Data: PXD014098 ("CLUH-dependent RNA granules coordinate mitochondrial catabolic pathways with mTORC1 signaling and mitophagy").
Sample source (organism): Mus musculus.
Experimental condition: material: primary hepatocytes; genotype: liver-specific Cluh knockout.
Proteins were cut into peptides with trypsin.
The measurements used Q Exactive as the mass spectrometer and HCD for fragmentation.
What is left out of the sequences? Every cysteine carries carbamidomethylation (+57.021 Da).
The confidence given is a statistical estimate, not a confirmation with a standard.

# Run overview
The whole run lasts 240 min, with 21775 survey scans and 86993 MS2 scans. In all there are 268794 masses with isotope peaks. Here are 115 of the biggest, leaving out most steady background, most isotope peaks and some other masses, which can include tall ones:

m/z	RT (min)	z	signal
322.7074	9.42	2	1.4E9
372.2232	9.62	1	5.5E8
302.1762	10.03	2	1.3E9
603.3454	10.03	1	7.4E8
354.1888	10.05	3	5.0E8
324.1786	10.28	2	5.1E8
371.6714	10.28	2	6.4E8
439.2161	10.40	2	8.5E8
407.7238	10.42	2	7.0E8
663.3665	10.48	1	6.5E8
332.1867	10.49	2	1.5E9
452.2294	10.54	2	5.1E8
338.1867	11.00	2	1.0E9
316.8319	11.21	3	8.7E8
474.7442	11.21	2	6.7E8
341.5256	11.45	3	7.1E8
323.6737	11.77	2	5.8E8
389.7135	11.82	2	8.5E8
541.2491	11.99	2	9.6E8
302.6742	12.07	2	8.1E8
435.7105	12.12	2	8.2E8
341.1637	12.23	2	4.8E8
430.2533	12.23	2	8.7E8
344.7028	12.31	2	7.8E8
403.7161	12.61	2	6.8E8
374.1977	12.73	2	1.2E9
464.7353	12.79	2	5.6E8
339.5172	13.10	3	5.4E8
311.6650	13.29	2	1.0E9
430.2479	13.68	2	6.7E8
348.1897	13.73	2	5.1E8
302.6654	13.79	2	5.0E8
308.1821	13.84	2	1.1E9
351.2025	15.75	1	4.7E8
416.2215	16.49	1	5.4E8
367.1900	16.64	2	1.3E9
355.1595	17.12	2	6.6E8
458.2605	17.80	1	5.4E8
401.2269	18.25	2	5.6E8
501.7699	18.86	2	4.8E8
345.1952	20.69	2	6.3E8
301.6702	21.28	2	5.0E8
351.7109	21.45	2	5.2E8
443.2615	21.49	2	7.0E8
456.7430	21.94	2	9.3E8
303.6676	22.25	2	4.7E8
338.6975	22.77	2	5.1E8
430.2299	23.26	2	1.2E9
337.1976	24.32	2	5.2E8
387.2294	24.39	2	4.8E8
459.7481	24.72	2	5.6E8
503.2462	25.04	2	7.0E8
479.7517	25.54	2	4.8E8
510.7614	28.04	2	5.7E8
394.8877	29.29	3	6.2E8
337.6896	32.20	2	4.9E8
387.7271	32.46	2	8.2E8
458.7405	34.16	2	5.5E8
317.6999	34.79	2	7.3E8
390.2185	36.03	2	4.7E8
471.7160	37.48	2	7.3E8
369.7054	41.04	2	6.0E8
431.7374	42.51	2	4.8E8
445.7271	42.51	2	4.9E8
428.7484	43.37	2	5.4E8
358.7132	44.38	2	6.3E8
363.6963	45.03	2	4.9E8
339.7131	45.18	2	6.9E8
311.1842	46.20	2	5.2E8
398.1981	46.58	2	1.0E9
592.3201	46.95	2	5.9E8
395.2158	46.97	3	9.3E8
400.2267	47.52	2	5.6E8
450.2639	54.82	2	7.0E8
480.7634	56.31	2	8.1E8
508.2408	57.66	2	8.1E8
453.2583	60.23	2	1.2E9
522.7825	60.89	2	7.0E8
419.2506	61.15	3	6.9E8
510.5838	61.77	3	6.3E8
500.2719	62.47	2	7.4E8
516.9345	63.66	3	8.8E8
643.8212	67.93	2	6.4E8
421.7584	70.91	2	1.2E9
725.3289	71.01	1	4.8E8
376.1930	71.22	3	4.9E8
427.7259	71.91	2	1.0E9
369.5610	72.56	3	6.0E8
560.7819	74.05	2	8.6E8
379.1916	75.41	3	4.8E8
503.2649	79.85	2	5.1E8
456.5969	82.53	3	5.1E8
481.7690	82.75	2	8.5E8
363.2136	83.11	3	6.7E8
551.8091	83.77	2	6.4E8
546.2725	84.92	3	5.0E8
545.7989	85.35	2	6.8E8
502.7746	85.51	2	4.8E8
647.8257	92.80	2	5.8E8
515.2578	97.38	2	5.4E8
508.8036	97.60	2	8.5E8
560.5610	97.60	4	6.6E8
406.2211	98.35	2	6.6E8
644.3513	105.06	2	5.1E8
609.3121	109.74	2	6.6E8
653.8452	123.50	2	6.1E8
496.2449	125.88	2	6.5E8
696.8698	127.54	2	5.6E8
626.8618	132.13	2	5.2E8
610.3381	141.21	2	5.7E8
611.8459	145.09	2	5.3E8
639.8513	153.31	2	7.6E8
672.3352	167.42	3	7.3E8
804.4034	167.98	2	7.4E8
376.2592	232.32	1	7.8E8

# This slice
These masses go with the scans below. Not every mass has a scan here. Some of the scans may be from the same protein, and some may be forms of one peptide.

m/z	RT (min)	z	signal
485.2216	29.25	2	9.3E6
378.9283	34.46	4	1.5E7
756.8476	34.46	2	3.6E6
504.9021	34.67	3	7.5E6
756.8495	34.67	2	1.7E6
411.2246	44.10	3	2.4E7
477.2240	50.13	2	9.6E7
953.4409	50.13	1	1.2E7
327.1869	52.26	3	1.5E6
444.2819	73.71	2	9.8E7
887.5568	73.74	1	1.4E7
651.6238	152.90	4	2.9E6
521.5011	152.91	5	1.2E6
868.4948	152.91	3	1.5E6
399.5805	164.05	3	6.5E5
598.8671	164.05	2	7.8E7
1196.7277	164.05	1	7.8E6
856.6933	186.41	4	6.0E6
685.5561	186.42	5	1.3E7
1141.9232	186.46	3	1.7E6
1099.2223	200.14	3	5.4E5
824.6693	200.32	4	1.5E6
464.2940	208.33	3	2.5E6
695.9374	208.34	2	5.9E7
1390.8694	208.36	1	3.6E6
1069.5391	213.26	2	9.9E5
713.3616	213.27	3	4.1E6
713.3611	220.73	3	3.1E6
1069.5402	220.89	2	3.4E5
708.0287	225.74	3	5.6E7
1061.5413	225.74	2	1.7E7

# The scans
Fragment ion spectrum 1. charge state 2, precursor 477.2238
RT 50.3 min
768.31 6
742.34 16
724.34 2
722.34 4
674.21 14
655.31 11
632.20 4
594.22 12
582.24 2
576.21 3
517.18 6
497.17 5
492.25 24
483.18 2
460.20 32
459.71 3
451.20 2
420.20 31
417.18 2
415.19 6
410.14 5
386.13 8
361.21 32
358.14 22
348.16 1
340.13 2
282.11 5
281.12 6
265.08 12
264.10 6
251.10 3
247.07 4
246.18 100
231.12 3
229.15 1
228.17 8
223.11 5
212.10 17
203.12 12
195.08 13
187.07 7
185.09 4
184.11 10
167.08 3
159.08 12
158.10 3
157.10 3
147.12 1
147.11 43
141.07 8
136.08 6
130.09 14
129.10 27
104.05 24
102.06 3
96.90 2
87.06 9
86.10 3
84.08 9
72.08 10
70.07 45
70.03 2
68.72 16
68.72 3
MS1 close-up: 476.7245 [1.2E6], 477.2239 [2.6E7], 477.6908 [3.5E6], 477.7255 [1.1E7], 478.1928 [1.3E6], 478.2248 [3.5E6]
Fragment ions:
70.07: Imm-P
72.08: Imm-V
84.08: Imm-K-NH3
87.06: a1+
104.05: Imm-M
129.10: y1-H2O+
130.09: y1-NH3+
136.08: Imm-Y
147.11: y1+
157.10: internal PS-CO
167.08: internal PS-H2O
184.11: a2+
185.09: internal PS
195.08: b2-NH3+
212.10: b2+
223.11: internal SY-CO
228.17: y2-H2O+
229.15: y2-NH3+
246.18: y2+
247.07: internal MD
251.10: internal SY
281.12: b3-H2O+
282.11: b3-NH3+
348.16: internal PSY
361.21: y3+
410.14: internal YMD
420.20: y7++
492.25: y4+
497.17: internal SYMD
576.21: b5-NH3+
594.22: internal PSYMD
655.31: y5+
724.34: y6-H2O+
742.34: y6+
Candidate: NPSYMDVK
How sure: 99%

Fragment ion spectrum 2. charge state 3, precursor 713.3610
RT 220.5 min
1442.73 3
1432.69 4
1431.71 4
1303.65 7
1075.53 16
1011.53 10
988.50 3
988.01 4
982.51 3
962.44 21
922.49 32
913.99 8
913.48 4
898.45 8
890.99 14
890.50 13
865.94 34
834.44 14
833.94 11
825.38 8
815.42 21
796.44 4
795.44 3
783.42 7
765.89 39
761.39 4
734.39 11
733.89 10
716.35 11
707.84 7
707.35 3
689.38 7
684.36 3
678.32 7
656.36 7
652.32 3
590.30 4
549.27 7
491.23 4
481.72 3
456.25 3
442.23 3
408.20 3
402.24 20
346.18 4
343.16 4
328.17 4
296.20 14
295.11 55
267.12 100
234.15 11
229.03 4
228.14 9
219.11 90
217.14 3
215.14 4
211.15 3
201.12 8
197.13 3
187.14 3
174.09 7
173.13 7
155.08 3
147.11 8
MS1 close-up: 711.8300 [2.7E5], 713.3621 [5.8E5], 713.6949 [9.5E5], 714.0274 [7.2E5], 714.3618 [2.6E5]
Fragment ions:
147.11: y1+
173.13: internal TV-CO
187.14: internal LT-CO
197.13: internal LT-H2O
201.12: internal TV
215.14: internal LT
228.14: internal VQ
234.15: y2+
267.12: a2+
295.11: b2+
328.17: internal MLT-H2O
343.16: internal VQD
346.18: internal MLT
402.24: y4+
408.20: b3+
442.23: internal VVQD
456.25: internal VQDI
481.72: y8++
491.23: b4-H2O+
549.27: y5+
590.30: b5-H2O+
652.32: y11++
678.32: y6+
684.36: y12-CH4SO++
707.84: y12-NH3++
716.35: y12++
733.89: y13-CH4SO++
734.39: y13-CH4SO++ isotope
761.39: y7-CH4SO+
765.89: y13++
783.42: y14-CH4SO++
815.42: y14++
825.38: y7+
833.94: y15-CH4SO++
834.44: y15-CH4SO++ isotope
865.94: y15++
898.45: y8-CH4SO+
913.48: y16-H2O++
913.99: y16-H2O++ isotope
922.49: y16++
962.44: y8+
988.01: y17++
1011.53: y9-CH4SO+
1075.53: y9+
1303.65: y11+
1431.71: y12+
Candidate: YMLTVVQDILHFEM[Oxidation]PASK
How sure: 99%

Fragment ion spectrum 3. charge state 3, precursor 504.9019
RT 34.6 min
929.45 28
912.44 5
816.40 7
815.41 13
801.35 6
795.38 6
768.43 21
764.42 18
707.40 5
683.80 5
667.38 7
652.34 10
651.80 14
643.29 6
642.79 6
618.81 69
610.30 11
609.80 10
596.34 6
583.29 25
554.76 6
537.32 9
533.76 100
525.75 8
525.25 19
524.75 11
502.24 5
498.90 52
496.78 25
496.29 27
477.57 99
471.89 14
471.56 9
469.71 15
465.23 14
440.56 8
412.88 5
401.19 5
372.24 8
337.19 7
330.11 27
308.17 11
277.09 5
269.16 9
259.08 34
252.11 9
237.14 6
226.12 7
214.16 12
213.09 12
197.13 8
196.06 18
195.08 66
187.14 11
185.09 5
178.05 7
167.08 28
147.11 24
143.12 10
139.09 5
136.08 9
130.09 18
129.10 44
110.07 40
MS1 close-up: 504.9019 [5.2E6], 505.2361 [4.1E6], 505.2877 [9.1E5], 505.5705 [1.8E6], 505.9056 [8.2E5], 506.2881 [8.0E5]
Fragment ions:
110.07: Imm-H
129.10: y1-H2O+
130.09: y1-NH3+
136.08: Imm-Y
147.11: y1+
213.09: b2-CH4SO+
237.14: internal VH
252.11: internal HN
259.08: b2-H2O+
269.16: y4++
277.09: b2+
308.17: internal AVH
330.11: b3-H2O+
412.88: y10+++
465.23: y7++
498.90: prec-H2O+++
524.75: y8-H2O++
525.25: y8-NH3++
533.76: y8++
537.32: y4+
583.29: y9++
609.80: y10-H2O++
610.30: y10-NH3++
618.81: y10++
652.34: y5+
683.80: b11++
815.41: y6+
929.45: y7+
Candidate: EM[Oxidation]AVHNYDRFSK
How sure: 99%

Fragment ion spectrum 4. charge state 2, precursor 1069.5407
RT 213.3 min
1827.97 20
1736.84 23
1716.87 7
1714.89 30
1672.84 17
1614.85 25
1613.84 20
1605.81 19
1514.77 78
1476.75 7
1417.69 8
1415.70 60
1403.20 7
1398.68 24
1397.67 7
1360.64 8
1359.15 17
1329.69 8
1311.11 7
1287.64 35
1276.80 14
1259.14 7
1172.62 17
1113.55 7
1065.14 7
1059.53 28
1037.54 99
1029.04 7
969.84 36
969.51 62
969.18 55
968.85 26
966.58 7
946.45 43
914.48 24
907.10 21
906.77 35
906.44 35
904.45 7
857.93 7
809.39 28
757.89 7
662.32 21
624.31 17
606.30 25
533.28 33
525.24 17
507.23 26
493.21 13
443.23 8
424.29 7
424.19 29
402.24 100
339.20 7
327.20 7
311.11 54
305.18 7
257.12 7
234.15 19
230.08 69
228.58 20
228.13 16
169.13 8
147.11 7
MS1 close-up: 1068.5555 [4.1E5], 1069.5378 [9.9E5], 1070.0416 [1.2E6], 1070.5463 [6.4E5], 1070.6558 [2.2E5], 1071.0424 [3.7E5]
Same neutral mass as scan 2, in a different charge state, but 7 min earlier. A modification may sit on another residue here, which would move the fragments between the two sites. Recurring here: scan 2's y1+, y2+ and y4+.
Fragment ions:
147.11: y1+
228.13: internal VQ
234.15: y2+
305.18: y3+
311.11: b2+
327.20: internal VVQ
402.24: y4+
424.19: b3+
507.23: b4-H2O+
525.24: b4+
533.28: y5+
606.30: b5-H2O+
624.31: b5+
662.32: y6+
757.89: y13++
809.39: y7+
914.48: y16++
946.45: y8+
1037.54: prec-CH4SO++
1059.53: y9+
1172.62: y10+
1287.64: y11+
1329.69: b11+
1398.68: y12-NH3+
1415.70: y12+
1476.75: b12+
1514.77: y13+
1605.81: b13+
1613.84: y14+
1614.85: y14+ isotope
1672.84: b14-CH4SO+
1714.89: y15+
1736.84: b14+
1827.97: y16+
Candidate: YM[Oxidation]LTVVQDILHFEMPASK
How sure: 99%

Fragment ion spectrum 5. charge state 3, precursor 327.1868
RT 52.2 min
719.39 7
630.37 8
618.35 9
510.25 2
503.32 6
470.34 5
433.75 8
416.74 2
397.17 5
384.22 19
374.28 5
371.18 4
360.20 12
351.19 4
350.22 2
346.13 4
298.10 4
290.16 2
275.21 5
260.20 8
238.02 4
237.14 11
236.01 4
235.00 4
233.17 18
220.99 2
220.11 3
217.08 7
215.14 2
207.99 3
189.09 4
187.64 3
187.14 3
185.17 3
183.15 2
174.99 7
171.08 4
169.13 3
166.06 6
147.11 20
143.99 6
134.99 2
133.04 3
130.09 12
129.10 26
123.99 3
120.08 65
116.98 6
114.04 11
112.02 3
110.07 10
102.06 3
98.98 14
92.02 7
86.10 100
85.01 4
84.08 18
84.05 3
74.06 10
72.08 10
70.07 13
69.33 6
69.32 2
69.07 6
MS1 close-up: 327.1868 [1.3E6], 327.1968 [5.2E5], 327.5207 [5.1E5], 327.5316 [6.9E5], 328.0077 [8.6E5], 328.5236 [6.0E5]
Fragment ions:
72.08: Imm-V
74.06: y1++
84.05: Imm-E-H2O
84.08: Imm-K-NH3
86.10: Imm-L/I
102.06: Imm-E
120.08: Imm-F
129.10: y1-H2O+
130.09: y1-NH3+
147.11: y1+
187.14: internal IT-CO
187.64: y3++
189.09: internal TD-CO
215.14: internal IT
217.08: internal TD
233.17: a2+
275.21: y2+
346.13: internal TDE
351.19: y6-H2O++
360.20: y6++
374.28: y3+
416.74: y7++
503.32: y4+
618.35: y5+
719.39: y6+
Candidate: FITDEVKK
How sure: 99%

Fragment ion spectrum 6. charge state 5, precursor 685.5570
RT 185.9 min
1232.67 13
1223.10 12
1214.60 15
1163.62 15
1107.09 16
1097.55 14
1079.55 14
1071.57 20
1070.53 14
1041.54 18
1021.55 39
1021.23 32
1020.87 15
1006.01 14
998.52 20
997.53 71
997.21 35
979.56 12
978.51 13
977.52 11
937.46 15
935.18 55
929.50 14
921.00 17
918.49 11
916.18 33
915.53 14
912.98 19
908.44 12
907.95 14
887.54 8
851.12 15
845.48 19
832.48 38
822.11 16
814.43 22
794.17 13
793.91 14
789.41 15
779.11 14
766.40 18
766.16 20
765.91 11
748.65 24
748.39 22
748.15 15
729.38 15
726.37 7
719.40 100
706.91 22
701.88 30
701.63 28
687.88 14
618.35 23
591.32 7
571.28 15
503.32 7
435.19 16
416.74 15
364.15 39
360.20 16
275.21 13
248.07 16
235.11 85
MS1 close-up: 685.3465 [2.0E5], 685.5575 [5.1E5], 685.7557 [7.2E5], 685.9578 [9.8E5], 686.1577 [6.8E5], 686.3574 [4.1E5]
Relative to scan 5, this peptide measures about 2444.21 Da heavier. Recurring here: that scan's y2+, y4+, y5+, y6+, y6++ and y7++.
Fragment ions:
235.11: b2+
275.21: y2+
360.20: y6++
364.15: b3+
416.74: y7++
435.19: b4+
503.32: y4+
618.35: y5+
719.40: y6+
832.48: y7+
912.98: b18++
916.18: y24+++
921.00: y15++
935.18: y25+++
979.56: y8+
997.21: y27+++
1020.87: y28+++
1071.57: y18++
1107.09: y19++
1163.62: y20++
1214.60: b23-NH3++
1223.10: b23++
Candidate: YAEAGEGPVSHLATTVLQRYDVSFITDEVKK
How sure: 99%

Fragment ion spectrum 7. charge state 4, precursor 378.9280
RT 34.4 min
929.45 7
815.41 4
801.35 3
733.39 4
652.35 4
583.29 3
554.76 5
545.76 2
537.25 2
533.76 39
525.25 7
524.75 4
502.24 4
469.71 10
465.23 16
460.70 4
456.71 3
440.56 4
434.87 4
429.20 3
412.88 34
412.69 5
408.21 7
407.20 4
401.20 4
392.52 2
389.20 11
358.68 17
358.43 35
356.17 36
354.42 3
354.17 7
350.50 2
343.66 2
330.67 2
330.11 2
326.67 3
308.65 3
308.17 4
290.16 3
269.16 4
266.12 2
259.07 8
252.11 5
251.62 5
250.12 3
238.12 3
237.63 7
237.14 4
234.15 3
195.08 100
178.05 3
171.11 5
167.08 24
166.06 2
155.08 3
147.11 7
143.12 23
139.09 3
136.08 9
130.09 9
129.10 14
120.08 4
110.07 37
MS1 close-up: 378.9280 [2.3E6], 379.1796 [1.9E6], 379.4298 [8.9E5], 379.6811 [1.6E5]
The same neutral mass as scan 3, at another charge and at about the same time. Recurring here: that scan's y4++, y5+, y6+, y7+, y7++, y8++, y9++ and y10+++.
Fragment ions:
110.07: Imm-H
120.08: Imm-F
129.10: y1-H2O+
130.09: y1-NH3+
136.08: Imm-Y
143.12: internal AV-CO
147.11: y1+
171.11: internal AV
234.15: y2+
237.14: internal VH
252.11: internal HN
259.07: b2-H2O+
269.16: y4++
308.17: internal AVH
326.67: y5++
330.11: b3-H2O+
356.17: y8+++
389.20: y9+++
408.21: y6++
412.88: y10+++
456.71: y7-NH3++
465.23: y7++
524.75: y8-H2O++
525.25: y8-NH3++
533.76: y8++
583.29: y9++
652.35: y5+
815.41: y6+
929.45: y7+
Candidate: EM[Oxidation]AVHNYDRFSK
How sure: 99%

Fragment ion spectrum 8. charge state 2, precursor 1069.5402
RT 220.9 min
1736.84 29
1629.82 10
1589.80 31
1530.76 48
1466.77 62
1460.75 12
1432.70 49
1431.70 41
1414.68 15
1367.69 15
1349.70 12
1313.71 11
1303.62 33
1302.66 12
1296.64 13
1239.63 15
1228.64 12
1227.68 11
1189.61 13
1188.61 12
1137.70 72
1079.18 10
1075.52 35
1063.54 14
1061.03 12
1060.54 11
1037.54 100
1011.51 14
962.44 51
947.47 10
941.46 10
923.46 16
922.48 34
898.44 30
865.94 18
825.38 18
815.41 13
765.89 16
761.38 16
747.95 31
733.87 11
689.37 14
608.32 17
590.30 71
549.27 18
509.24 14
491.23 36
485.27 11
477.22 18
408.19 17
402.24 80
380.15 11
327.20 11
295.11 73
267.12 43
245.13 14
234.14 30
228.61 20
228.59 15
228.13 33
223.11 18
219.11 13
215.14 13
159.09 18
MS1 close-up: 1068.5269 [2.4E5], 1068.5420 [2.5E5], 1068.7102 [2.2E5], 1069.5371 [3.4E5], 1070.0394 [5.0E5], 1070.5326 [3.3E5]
Same precursor as scan 4, but 8 min later. A modification may sit on another residue here, which would move the fragments between the two sites. Recurring here: that scan's b14+, y2+ and y4+.
Fragment ions:
215.14: internal LT
228.13: internal VQ
234.14: y2+
245.13: internal ML
267.12: a2+
295.11: b2+
327.20: internal VVQ
402.24: y4+
408.19: b3+
485.27: y5-CH4SO+
491.23: b4-H2O+
509.24: b4+
549.27: y5+
590.30: b5-H2O+
608.32: b5+
689.37: b6-H2O+
761.38: y7-CH4SO+
765.89: y13++
815.41: y14++
825.38: y7+
865.94: y15++
898.44: y8-CH4SO+
922.48: y16++
962.44: y8+
1037.54: prec-CH4SO++
1060.54: prec-H2O++
1061.03: prec-NH3++
1063.54: b9+
1075.52: y9+
1188.61: y10+
1239.63: y11-CH4SO+
1296.64: b11-NH3+
1303.62: y11+
1313.71: b11+
1414.68: y12-NH3+
1431.70: y12+
1432.70: y12+ isotope
1460.75: b12+
1466.77: y13-CH4SO+
1530.76: y13+
1589.80: b13+
1629.82: y14+
1736.84: b14+
Candidate: YMLTVVQDILHFEM[Oxidation]PASK
How sure: 99%

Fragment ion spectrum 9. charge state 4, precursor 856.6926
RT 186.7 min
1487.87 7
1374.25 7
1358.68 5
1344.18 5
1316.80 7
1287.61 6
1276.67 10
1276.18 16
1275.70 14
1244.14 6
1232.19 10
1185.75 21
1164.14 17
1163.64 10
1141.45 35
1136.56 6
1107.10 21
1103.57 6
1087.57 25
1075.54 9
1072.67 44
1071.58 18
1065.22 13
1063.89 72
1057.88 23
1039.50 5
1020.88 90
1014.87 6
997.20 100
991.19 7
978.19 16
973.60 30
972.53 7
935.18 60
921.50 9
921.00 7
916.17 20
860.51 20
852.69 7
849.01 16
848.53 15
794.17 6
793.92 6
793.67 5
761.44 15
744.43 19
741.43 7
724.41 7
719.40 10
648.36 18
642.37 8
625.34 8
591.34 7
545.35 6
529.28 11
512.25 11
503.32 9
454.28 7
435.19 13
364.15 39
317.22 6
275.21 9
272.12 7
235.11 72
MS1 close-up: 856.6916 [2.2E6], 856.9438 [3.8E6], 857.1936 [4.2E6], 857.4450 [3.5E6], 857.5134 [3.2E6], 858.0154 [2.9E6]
Same neutral mass as scan 6, at another charge. Shared peaks include scan 6's y15++, y18++, y19++, y20++, y24+++, y25+++, y27+++ and y28+++.
Fragment ions:
235.11: b2+
272.12: internal AEA
275.21: y2+
364.15: b3+
435.19: b4+
503.32: y4+
719.40: y6+
916.17: y24+++
921.00: y15++
921.50: y15++ isotope
935.18: y25+++
978.19: y26+++
997.20: y27+++
1020.88: y28+++
1063.89: y29+++
1071.58: y18++
1087.57: y30+++
1107.10: y19++
1163.64: y20++
1164.14: y20++ isotope
1232.19: y21++
1275.70: y22++
1344.18: b25-H2O++
Candidate: YAEAGEGPVSHLATTVLQRYDVSFITDEVKK
How sure: 99%
Further peaks fit a co-eluting peptide: LLGNMIVIVLGHHLGK (2+, m/z 857.51): y3+ 317.22, y4+ 454.28, b5+ 529.28, y5+ 591.34, y6+ 648.36, y7+ 761.44, y8+ 860.51, y9+ 973.60, y10+ 1072.67, y11+ 1185.75, y12+ 1316.80, y14+ 1487.87

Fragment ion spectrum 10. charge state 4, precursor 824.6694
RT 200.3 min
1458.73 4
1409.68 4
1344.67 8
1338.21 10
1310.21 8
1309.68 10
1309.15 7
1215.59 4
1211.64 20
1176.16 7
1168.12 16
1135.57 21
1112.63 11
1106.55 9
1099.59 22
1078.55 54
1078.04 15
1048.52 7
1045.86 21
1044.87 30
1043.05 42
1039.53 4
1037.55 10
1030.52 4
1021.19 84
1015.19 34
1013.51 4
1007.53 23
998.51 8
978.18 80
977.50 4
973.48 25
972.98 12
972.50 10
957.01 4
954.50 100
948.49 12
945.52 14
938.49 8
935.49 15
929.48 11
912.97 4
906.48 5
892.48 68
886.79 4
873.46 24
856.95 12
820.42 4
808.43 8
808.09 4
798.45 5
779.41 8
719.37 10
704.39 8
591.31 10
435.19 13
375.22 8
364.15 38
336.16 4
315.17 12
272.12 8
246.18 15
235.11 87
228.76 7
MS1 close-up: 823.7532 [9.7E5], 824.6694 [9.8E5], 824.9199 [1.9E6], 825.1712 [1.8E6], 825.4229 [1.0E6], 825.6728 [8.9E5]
Compared with scan 9, this peptide measures about 128.09 Da lighter. Shared peaks include scan 9's b2+, b3+ and b4+. Moved by the same mass, divided by the ion's charge: scan 9's y4+ to 375.22 (y3+ here), y6+ to 591.31 (y5+ here), y15++ to 856.95 (y14++ here), y18++ to 1007.53 (y17++ here), y19++ to 1043.05 (y18++ here).
Fragment ions:
235.11: b2+
246.18: y2+
272.12: internal AEA
336.16: a3+
364.15: b3+
375.22: y3+
435.19: b4+
591.31: y5+
704.39: y6+
808.09: y21+++
808.43: y21+++ isotope
820.42: prec-NH3++++
856.95: y14++
873.46: y23+++
892.48: y24+++
906.48: y15++
912.97: b18++
935.49: y25+++
938.49: y8+
948.49: y16-NH3++
954.50: y26+++
957.01: y16++
978.18: y27+++
1007.53: y17++
1021.19: y28+++
1037.55: y9+
1043.05: y18++
1044.87: y29+++
1099.59: y19++
1168.12: y20++
1211.64: y21++
1338.21: y24++
1344.67: b25-NH3++
Candidate: YAEAGEGPVSHLATTVLQRYDVSFITDEVK
How sure: 99%

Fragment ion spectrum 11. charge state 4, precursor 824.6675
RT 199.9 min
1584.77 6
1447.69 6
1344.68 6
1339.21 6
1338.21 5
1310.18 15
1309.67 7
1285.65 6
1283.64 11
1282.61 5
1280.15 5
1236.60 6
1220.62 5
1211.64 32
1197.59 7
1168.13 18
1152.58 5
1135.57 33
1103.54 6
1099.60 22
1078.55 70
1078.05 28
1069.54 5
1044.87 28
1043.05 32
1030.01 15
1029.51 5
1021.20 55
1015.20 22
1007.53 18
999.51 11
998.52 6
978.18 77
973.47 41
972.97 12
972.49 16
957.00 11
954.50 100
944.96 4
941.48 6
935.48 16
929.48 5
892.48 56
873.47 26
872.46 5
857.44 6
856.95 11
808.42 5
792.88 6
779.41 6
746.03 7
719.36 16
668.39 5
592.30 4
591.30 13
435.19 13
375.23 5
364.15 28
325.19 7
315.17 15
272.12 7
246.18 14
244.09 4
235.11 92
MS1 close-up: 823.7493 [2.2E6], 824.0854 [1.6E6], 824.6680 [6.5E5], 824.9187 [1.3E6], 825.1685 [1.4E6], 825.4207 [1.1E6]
The same precursor as scan 10 and at about the same time. The peaks in common include scan 10's y23+++, y24++, y24+++, y25+++, y26+++, y27+++, y28+++ and y29+++.
Fragment ions:
235.11: b2+
244.09: internal GEG
246.18: y2+
272.12: internal AEA
364.15: b3+
375.23: y3+
435.19: b4+
591.30: y5+
856.95: y14++
873.47: y23+++
892.48: y24+++
935.48: y25+++
954.50: y26+++
957.00: y16++
978.18: y27+++
998.52: y17-H2O++
1007.53: y17++
1021.20: y28+++
1043.05: y18++
1044.87: y29+++
1099.60: y19++
1135.57: y10-NH3+
1152.58: y10+
1168.13: y20++
1211.64: y21++
1282.61: b13+
1338.21: y24++
1344.68: b25-NH3++
Candidate: YAEAGEGPVSHLATTVLQRYDVSFITDEVK
How sure: 99%

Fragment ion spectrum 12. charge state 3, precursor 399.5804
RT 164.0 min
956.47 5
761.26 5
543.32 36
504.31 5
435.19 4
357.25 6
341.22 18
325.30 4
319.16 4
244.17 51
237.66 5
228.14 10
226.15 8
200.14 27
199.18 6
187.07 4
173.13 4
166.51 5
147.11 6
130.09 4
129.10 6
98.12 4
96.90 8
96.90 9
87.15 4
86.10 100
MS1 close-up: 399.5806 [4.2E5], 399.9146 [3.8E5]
Fragment ions:
86.10: Imm-L/I
129.10: y1-H2O+
130.09: y1-NH3+
147.11: y1+
187.07: internal GE
200.14: a2+
226.15: y2-H2O+
228.14: b2+
244.17: y2+
341.22: b3+
357.25: y3+
543.32: y5+
Candidate: NILLSIGELPK
How sure: 99%

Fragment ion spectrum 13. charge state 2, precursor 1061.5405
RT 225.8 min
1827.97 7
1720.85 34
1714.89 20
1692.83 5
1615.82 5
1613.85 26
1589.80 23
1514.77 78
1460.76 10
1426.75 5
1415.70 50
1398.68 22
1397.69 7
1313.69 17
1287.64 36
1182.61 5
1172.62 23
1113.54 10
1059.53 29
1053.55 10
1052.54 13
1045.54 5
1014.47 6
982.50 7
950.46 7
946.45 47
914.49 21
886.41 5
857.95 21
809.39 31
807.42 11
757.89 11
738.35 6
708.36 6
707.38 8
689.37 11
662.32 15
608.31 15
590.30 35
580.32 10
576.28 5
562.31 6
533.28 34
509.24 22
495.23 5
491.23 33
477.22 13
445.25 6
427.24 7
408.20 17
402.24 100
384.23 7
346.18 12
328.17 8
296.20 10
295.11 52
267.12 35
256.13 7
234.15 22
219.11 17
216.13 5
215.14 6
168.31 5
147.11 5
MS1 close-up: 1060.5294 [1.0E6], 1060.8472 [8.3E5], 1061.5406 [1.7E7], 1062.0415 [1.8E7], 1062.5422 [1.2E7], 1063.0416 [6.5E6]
Compared with scan 2, the neutral mass is about 15.99 Da lighter. The peaks in common include scan 2's b2+, b3+, y1+, y2+ and y4+. Moved by the same mass: scan 2's y5+ to 533.28, y6+ to 662.32, y7+ to 809.39, y8+ to 946.45, y9+ to 1059.53.
Fragment ions:
147.11: y1+
215.14: internal LT
216.13: y2-H2O+
234.15: y2+
256.13: internal PAS
267.12: a2+
295.11: b2+
328.17: internal MLT-H2O
346.18: internal MLT
384.23: y4-H2O+
402.24: y4+
408.20: b3+
445.25: internal MLTV
491.23: b4-H2O+
509.24: b4+
533.28: y5+
580.32: a5+
590.30: b5-H2O+
608.31: b5+
662.32: y6+
689.37: b6-H2O+
707.38: b6+
757.89: y13++
807.42: y14++
809.39: y7+
857.95: y15++
914.49: y16++
946.45: y8+
950.46: b8+
1045.54: b9-H2O+
1052.54: prec-H2O++
1059.53: y9+
1172.62: y10+
1287.64: y11+
1313.69: b11+
1397.69: y12-H2O+
1398.68: y12-NH3+
1415.70: y12+
1460.76: b12+
1514.77: y13+
1589.80: b13+
1613.85: y14+
1714.89: y15+
1720.85: b14+
1827.97: y16+
Candidate: YMLTVVQDILHFEMPASK
How sure: 99%

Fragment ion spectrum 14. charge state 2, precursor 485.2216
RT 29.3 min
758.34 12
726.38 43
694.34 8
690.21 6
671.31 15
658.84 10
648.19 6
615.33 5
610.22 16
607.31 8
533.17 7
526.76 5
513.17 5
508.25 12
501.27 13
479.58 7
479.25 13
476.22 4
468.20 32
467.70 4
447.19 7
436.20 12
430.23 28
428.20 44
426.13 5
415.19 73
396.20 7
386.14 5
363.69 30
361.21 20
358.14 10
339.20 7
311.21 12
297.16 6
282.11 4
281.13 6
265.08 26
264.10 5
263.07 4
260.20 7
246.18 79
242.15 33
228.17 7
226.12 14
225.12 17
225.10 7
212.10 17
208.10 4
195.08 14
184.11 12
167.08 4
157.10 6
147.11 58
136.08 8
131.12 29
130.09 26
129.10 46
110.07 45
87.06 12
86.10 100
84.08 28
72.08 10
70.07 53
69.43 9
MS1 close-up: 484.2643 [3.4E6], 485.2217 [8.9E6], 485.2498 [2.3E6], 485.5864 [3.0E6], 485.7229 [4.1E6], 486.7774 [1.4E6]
Compared with scan 1, this peptide measures about 16.00 Da heavier. Recurring here: that scan's b2+, y1+, y2+ and y3+. Moved by the same mass, divided by the ion's charge: that scan's y4+ to 508.25, y5+ to 671.31, y6+ to 758.34, y7++ to 428.20.
Fragment ions:
70.07: Imm-P
72.08: Imm-V
84.08: Imm-K-NH3
87.06: a1+
129.10: y1-H2O+
130.09: y1-NH3+
136.08: Imm-Y
147.11: y1+
184.11: a2+
195.08: b2-NH3+
212.10: b2+
228.17: y2-H2O+
246.18: y2+
281.13: b3-H2O+
282.11: b3-NH3+
361.21: y3+
396.20: y7-CH4SO++
426.13: internal YM[Oxidation]D
428.20: y7++
476.22: prec-H2O++
508.25: y4+
513.17: internal SYM[Oxidation]D
607.31: y5-CH4SO+
610.22: internal PSYM[Oxidation]D
671.31: y5+
694.34: y6-CH4SO+
758.34: y6+
Candidate: NPSYM[Oxidation]DVK
How sure: 99%
Further peaks fit a co-eluting peptide: IQPQAPGEK (2+, m/z 484.26): b2+ 242.15, b3+ 339.20, y4+ 430.23, y5+ 501.27, y7+ 726.38

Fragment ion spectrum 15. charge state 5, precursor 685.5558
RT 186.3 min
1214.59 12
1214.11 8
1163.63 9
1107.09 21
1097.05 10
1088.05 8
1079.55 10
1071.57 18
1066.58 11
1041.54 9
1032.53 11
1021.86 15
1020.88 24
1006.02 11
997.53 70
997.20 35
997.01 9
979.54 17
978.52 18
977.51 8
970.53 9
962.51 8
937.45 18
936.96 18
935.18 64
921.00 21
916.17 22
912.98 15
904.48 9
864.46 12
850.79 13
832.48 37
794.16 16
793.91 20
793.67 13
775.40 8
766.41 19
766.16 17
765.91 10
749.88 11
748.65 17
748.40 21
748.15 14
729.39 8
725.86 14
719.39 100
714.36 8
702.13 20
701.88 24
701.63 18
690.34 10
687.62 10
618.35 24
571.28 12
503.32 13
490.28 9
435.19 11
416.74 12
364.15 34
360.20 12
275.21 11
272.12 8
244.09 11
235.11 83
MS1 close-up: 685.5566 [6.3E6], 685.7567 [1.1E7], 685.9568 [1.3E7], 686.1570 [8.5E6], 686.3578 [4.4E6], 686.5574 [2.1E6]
The same neutral mass as scan 9, at another charge and at about the same time. The peaks in common include that scan's y15++, y18++, y19++, y20++, y24+++, y25+++, y27+++ and y28+++.
Fragment ions:
235.11: b2+
244.09: internal GEG
272.12: internal AEA
275.21: y2+
360.20: y6++
364.15: b3+
416.74: y7++
435.19: b4+
490.28: y8++
503.32: y4+
618.35: y5+
719.39: y6+
832.48: y7+
850.79: y22+++
864.46: y14++
916.17: y24+++
921.00: y15++
935.18: y25+++
970.53: y16++
979.54: y8+
997.20: y27+++
997.53: y27+++ isotope
1020.88: y28+++
1066.58: y9+
1071.57: y18++
1107.09: y19++
1163.63: y20++
1214.11: b23-H2O++
1214.59: b23-NH3++
Candidate: YAEAGEGPVSHLATTVLQRYDVSFITDEVKK
How sure: 99%

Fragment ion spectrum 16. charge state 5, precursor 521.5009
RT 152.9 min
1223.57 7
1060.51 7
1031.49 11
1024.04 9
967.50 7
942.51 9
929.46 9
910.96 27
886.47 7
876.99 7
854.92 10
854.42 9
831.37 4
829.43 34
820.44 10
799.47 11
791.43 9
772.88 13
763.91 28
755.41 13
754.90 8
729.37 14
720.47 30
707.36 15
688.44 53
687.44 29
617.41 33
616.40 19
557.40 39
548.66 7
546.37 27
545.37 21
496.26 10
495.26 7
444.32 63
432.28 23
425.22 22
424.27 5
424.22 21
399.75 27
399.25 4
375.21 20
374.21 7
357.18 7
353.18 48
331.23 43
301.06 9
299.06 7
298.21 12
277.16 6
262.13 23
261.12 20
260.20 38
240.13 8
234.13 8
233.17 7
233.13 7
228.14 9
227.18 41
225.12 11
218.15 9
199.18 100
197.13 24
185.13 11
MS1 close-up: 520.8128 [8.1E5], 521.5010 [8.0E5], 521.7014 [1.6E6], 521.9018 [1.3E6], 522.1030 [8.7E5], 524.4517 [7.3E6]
Fragment ions:
199.18: a2+
227.18: b2+
228.14: internal LGG
260.20: y2+
298.21: internal LLA
331.23: y3+
357.18: internal GGLE
444.32: y4+
557.40: y5+
720.47: y6+
755.41: y20+++
876.99: b16++
942.51: b17++
1024.04: b18++
Candidate: LILGGLEKPEKKEDTTMYLLALK
How sure: 90%

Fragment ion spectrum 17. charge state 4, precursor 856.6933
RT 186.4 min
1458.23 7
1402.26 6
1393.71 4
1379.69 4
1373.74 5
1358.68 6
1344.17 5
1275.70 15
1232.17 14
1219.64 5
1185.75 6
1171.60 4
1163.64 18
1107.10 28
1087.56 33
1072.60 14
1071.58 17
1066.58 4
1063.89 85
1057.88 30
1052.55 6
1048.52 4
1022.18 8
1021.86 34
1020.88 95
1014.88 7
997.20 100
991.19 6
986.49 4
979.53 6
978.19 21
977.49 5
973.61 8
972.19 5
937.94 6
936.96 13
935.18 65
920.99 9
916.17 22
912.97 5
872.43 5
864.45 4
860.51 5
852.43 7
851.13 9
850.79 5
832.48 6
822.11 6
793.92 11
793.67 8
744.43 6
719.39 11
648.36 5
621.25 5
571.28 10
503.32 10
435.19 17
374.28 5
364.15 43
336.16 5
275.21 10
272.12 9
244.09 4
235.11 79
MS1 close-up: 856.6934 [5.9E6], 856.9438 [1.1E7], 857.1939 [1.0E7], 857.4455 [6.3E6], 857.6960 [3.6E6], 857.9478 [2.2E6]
The same neutral mass as scan 15, at another charge and at about the same time. The peaks in common include that scan's y18++, y19++, y20++, y22+++, y24+++, y25+++, y27+++ and y28+++.
Fragment ions:
235.11: b2+
244.09: internal GEG
272.12: internal AEA
275.21: y2+
336.16: a3+
364.15: b3+
374.28: y3+
435.19: b4+
503.32: y4+
621.25: b6+
719.39: y6+
832.48: y7+
850.79: y22+++
851.13: y22+++ isotope
852.43: prec-NH3++++
864.45: y14++
912.97: b18++
916.17: y24+++
920.99: y15++
935.18: y25+++
978.19: y26+++
997.20: y27+++
1020.88: y28+++
1063.89: y29+++
1066.58: y9+
1071.58: y18++
1087.56: y30+++
1107.10: y19++
1163.64: y20++
1232.17: y21++
1275.70: y22++
1344.17: b25-H2O++
1373.74: y24++
1402.26: y25++
Candidate: YAEAGEGPVSHLATTVLQRYDVSFITDEVKK
How sure: 99%

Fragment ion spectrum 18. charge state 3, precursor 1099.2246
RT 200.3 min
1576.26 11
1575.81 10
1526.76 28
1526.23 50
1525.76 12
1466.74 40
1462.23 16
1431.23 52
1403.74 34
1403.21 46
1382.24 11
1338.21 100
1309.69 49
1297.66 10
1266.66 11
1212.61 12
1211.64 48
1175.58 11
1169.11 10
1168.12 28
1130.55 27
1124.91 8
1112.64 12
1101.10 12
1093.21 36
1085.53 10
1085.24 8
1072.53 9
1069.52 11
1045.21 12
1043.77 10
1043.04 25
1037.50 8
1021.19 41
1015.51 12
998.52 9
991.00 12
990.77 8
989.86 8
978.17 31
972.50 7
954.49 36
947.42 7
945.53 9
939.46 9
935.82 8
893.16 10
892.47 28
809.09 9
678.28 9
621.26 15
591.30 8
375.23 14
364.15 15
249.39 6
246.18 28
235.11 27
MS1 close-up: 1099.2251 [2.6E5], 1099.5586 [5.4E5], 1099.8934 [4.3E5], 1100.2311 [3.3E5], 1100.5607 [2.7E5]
Same neutral mass as scan 10, at another charge and at about the same time. Shared peaks include scan 10's y3+, y5+, y18++, y20++, y21++, y24++, y27+++ and y28+++.
Fragment ions:
235.11: b2+
246.18: y2+
364.15: b3+
375.23: y3+
591.30: y5+
621.26: b6+
678.28: b7+
978.17: y27+++
991.00: b19++
998.52: y17-H2O++
1021.19: y28+++
1043.04: y18++
1072.53: b20++
1093.21: prec-H2O+++
1168.12: y20++
1211.64: y21++
1309.69: y23++
1338.21: y24++
1431.23: y26++
1466.74: y27++
1525.76: b28++
Candidate: YAEAGEGPVSHLATTVLQRYDVSFITDEVK
How sure: 90%

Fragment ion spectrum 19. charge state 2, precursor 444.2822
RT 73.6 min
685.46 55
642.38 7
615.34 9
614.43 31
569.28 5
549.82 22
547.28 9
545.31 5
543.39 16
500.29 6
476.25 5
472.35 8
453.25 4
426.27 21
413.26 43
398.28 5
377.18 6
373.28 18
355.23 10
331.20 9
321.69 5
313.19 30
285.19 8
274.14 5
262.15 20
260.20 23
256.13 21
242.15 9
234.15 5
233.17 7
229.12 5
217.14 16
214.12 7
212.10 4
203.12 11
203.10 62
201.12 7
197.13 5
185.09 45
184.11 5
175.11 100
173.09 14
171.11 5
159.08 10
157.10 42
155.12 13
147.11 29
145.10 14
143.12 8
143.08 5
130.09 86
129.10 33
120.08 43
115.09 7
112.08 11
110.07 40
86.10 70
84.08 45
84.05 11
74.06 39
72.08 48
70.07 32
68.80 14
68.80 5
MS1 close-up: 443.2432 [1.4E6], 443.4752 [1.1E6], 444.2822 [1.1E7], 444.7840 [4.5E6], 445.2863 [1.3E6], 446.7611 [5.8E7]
Fragment ions:
72.08: Imm-V
74.06: a1+
84.08: Imm-K-NH3
86.10: Imm-L/I
115.09: internal AA-CO
129.10: y1-H2O+
130.09: y1-NH3+
143.08: internal AA
143.12: internal AV-CO
145.10: internal TA-CO
147.11: y1+
171.11: internal AV
173.09: internal TA
175.11: a2+
185.09: b2-H2O+
203.10: b2+
214.12: internal AAA
242.15: internal AAV
256.13: b3-H2O+
260.20: y2+
274.14: b3+
313.19: internal AAAV
355.23: internal AAVI
373.28: y3+
472.35: y4+
543.39: y5+
614.43: y6+
685.46: y7+
Candidate: TTAAAVILK
How sure: 99%

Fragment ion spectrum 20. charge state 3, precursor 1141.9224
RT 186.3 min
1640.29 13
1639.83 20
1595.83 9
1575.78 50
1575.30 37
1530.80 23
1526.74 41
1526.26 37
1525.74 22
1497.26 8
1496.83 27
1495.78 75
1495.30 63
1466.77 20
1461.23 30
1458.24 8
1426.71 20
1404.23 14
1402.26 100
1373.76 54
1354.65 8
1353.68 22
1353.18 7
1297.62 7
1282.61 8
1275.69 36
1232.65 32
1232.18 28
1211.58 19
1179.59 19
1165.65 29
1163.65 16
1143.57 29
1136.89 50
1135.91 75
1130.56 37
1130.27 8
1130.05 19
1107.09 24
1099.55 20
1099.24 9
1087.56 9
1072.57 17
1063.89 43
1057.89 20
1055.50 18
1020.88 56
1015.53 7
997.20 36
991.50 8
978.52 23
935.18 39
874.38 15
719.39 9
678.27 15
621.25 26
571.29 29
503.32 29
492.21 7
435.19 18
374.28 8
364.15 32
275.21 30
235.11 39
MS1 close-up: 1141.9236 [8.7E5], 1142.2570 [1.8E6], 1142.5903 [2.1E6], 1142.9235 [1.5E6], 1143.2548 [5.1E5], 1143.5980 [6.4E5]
Same neutral mass as scan 17, in a different charge state and at about the same time. Shared peaks include that scan's y20++, y21++, y22++, y24++, y25++, y28+++, y29+++ and y30+++.
Fragment ions:
235.11: b2+
275.21: y2+
364.15: b3+
374.28: y3+
435.19: b4+
492.21: b5+
503.32: y4+
621.25: b6+
678.27: b7+
719.39: y6+
874.38: b9+
1020.88: y28+++
1063.89: y29+++
1087.56: y30+++
1107.09: y19++
1130.05: b21++
1135.91: prec-H2O+++
1163.65: y20++
1165.65: y10+
1179.59: b22++
1211.58: b12+
1232.18: y21++
1275.69: y22++
1282.61: b13+
1353.18: b25++
1353.68: b25++ isotope
1373.76: y24++
1402.26: y25++
1426.71: y12-NH3+
1458.24: y26-NH3++
1461.23: b27++
1466.77: y26++
1495.30: y27++
1525.74: b28++
1530.80: y28++
1575.30: b29++
Candidate: YAEAGEGPVSHLATTVLQRYDVSFITDEVKK
How sure: 99%

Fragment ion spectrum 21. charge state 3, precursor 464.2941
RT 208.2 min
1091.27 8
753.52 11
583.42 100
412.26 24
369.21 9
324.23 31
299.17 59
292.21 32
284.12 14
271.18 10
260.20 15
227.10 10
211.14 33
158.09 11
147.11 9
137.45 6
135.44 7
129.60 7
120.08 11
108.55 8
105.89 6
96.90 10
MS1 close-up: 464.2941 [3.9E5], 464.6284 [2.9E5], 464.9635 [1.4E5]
Fragment ions:
147.11: y1+
158.09: a2+
211.14: internal LP
227.10: internal PE
260.20: y2+
271.18: a3+
284.12: internal PEG
292.21: y5++
299.17: b3+
324.23: internal LLP
412.26: b4+
583.42: y5+
753.52: y7+
Candidate: NALLPEGIPLLLK
How sure: 99%

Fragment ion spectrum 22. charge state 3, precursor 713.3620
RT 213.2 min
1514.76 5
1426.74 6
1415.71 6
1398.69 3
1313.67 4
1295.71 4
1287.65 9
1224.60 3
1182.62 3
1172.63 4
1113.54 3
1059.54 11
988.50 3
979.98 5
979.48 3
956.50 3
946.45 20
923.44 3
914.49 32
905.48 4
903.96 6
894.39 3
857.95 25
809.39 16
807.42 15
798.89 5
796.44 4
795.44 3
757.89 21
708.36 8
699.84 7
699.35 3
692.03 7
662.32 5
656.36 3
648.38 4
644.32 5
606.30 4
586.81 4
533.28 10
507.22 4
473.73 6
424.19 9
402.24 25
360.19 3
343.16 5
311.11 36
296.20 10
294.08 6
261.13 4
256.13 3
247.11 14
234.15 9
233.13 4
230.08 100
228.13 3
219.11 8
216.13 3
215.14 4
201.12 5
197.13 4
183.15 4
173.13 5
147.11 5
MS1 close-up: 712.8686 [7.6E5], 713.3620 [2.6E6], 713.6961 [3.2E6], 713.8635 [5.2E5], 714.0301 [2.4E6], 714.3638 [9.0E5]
The same neutral mass as scan 4, at another charge and at about the same time. Shared peaks include that scan's y8+, y9+, y10+, y11+, y12+, y13+, y13++ and y16++.
Fragment ions:
147.11: y1+
173.13: internal TV-CO
197.13: internal LT-H2O
201.12: internal TV
215.14: internal LT
216.13: y2-H2O+
228.13: internal VQ
233.13: internal M[Oxidation]L-CO
234.15: y2+
247.11: b2-CH4SO+
256.13: internal PAS
261.13: internal M[Oxidation]L
311.11: b2+
343.16: internal VQD
360.19: b3-CH4SO+
402.24: y4+
424.19: b3+
473.73: y8++
507.22: b4-H2O+
533.28: y5+
586.81: y10++
606.30: b5-H2O+
644.32: y11++
662.32: y6+
692.03: prec-CH4SO+++
699.35: y12-H2O++
699.84: y12-NH3++
708.36: y12++
757.89: y13++
807.42: y14++
809.39: y7+
857.95: y15++
905.48: y16-H2O++
914.49: y16++
946.45: y8+
1059.54: y9+
1172.63: y10+
1287.65: y11+
1415.71: y12+
1514.76: y13+
Candidate: YM[Oxidation]LTVVQDILHFEMPASK
How sure: 99%

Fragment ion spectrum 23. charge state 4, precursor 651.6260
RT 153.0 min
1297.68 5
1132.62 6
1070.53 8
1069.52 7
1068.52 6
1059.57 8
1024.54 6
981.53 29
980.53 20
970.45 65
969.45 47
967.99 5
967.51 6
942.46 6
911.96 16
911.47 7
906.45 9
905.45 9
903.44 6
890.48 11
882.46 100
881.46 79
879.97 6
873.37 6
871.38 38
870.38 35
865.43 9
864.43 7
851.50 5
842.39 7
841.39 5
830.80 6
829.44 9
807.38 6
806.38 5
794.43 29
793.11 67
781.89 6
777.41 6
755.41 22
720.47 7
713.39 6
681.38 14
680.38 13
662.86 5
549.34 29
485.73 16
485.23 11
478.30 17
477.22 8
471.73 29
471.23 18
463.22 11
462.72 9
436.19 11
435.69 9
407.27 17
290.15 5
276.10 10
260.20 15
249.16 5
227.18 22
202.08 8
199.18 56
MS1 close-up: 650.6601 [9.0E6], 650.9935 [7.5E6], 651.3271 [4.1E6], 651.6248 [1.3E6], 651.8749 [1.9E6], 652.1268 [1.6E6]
Same neutral mass as scan 16, at another charge and at about the same time. Recurring here: that scan's b2+, y2+, y6+ and y20+++.
Fragment ions:
199.18: a2+
227.18: b2+
260.20: y2+
713.39: y12++
720.47: y6+
755.41: y20+++
793.11: y21+++
830.80: y22+++
851.50: y7+
890.48: y15++
1132.62: y20++
1297.68: y11+
Candidate: LILGGLEKPEKKEDTTMYLLALK
How sure: 90%
Further peaks fit a co-eluting peptide: GAM[Oxidation]LTHENVVSNMAAFLK (3+, m/z 650.33): b3+ 276.10, y3+ 407.27, y4+ 478.30, y5+ 549.34, y6+ 680.38, y7+ 794.43, b8+ 870.38, y8+ 881.46, b9+ 969.45, y9+ 980.53, b10+ 1068.52

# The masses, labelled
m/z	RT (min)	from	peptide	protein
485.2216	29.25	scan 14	NPSYM[Oxidation]DVK	Mttp
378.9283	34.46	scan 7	EM[Oxidation]AVHNYDRFSK	Mttp
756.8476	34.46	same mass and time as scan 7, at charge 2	EM[Oxidation]AVHNYDRFSK	Mttp
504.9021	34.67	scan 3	EM[Oxidation]AVHNYDRFSK	Mttp
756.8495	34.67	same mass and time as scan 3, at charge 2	EM[Oxidation]AVHNYDRFSK	Mttp
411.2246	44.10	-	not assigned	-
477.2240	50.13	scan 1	NPSYMDVK	Mttp
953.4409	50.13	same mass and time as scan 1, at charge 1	NPSYMDVK	Mttp
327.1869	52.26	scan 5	FITDEVKK	Mttp
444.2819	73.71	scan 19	TTAAAVILK	Mttp
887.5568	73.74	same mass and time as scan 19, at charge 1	TTAAAVILK	Mttp
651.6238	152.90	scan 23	LILGGLEKPEKKEDTTMYLLALK	Mttp
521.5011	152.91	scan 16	LILGGLEKPEKKEDTTMYLLALK	Mttp
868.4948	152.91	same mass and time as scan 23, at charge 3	LILGGLEKPEKKEDTTMYLLALK	Mttp
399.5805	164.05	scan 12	NILLSIGELPK	Mttp
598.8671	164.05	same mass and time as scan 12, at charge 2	NILLSIGELPK	Mttp
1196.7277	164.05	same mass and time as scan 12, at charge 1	NILLSIGELPK	Mttp
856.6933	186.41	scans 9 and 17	YAEAGEGPVSHLATTVLQRYDVSFITDEVKK	Mttp
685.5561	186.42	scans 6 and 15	YAEAGEGPVSHLATTVLQRYDVSFITDEVKK	Mttp
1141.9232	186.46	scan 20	YAEAGEGPVSHLATTVLQRYDVSFITDEVKK	Mttp
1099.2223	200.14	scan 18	YAEAGEGPVSHLATTVLQRYDVSFITDEVK	Mttp
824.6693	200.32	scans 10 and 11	YAEAGEGPVSHLATTVLQRYDVSFITDEVK	Mttp
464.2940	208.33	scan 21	NALLPEGIPLLLK	Mttp
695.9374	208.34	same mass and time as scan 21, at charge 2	NALLPEGIPLLLK	Mttp
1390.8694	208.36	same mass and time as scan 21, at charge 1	NALLPEGIPLLLK	Mttp
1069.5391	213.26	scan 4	YM[Oxidation]LTVVQDILHFEMPASK	Mttp
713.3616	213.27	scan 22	YM[Oxidation]LTVVQDILHFEMPASK	Mttp
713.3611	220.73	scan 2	YMLTVVQDILHFEM[Oxidation]PASK	Mttp
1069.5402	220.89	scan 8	YMLTVVQDILHFEM[Oxidation]PASK	Mttp
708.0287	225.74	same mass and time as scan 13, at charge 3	YMLTVVQDILHFEMPASK	Mttp
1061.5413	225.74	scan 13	YMLTVVQDILHFEMPASK	Mttp

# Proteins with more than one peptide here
- Scans 1, 2, 3, 4, 5, 6, 7, 8, 9, 10, 11, 12, 13, 14, 15, 16, 17, 18, 19, 20, 21, 22 and 23: 10 peptides of Microsomal triglyceride transfer protein large subunit (Mttp, O08601). These scans cover residues 456-522, 541-568, 573-590 and 598-609 of its 894 residues.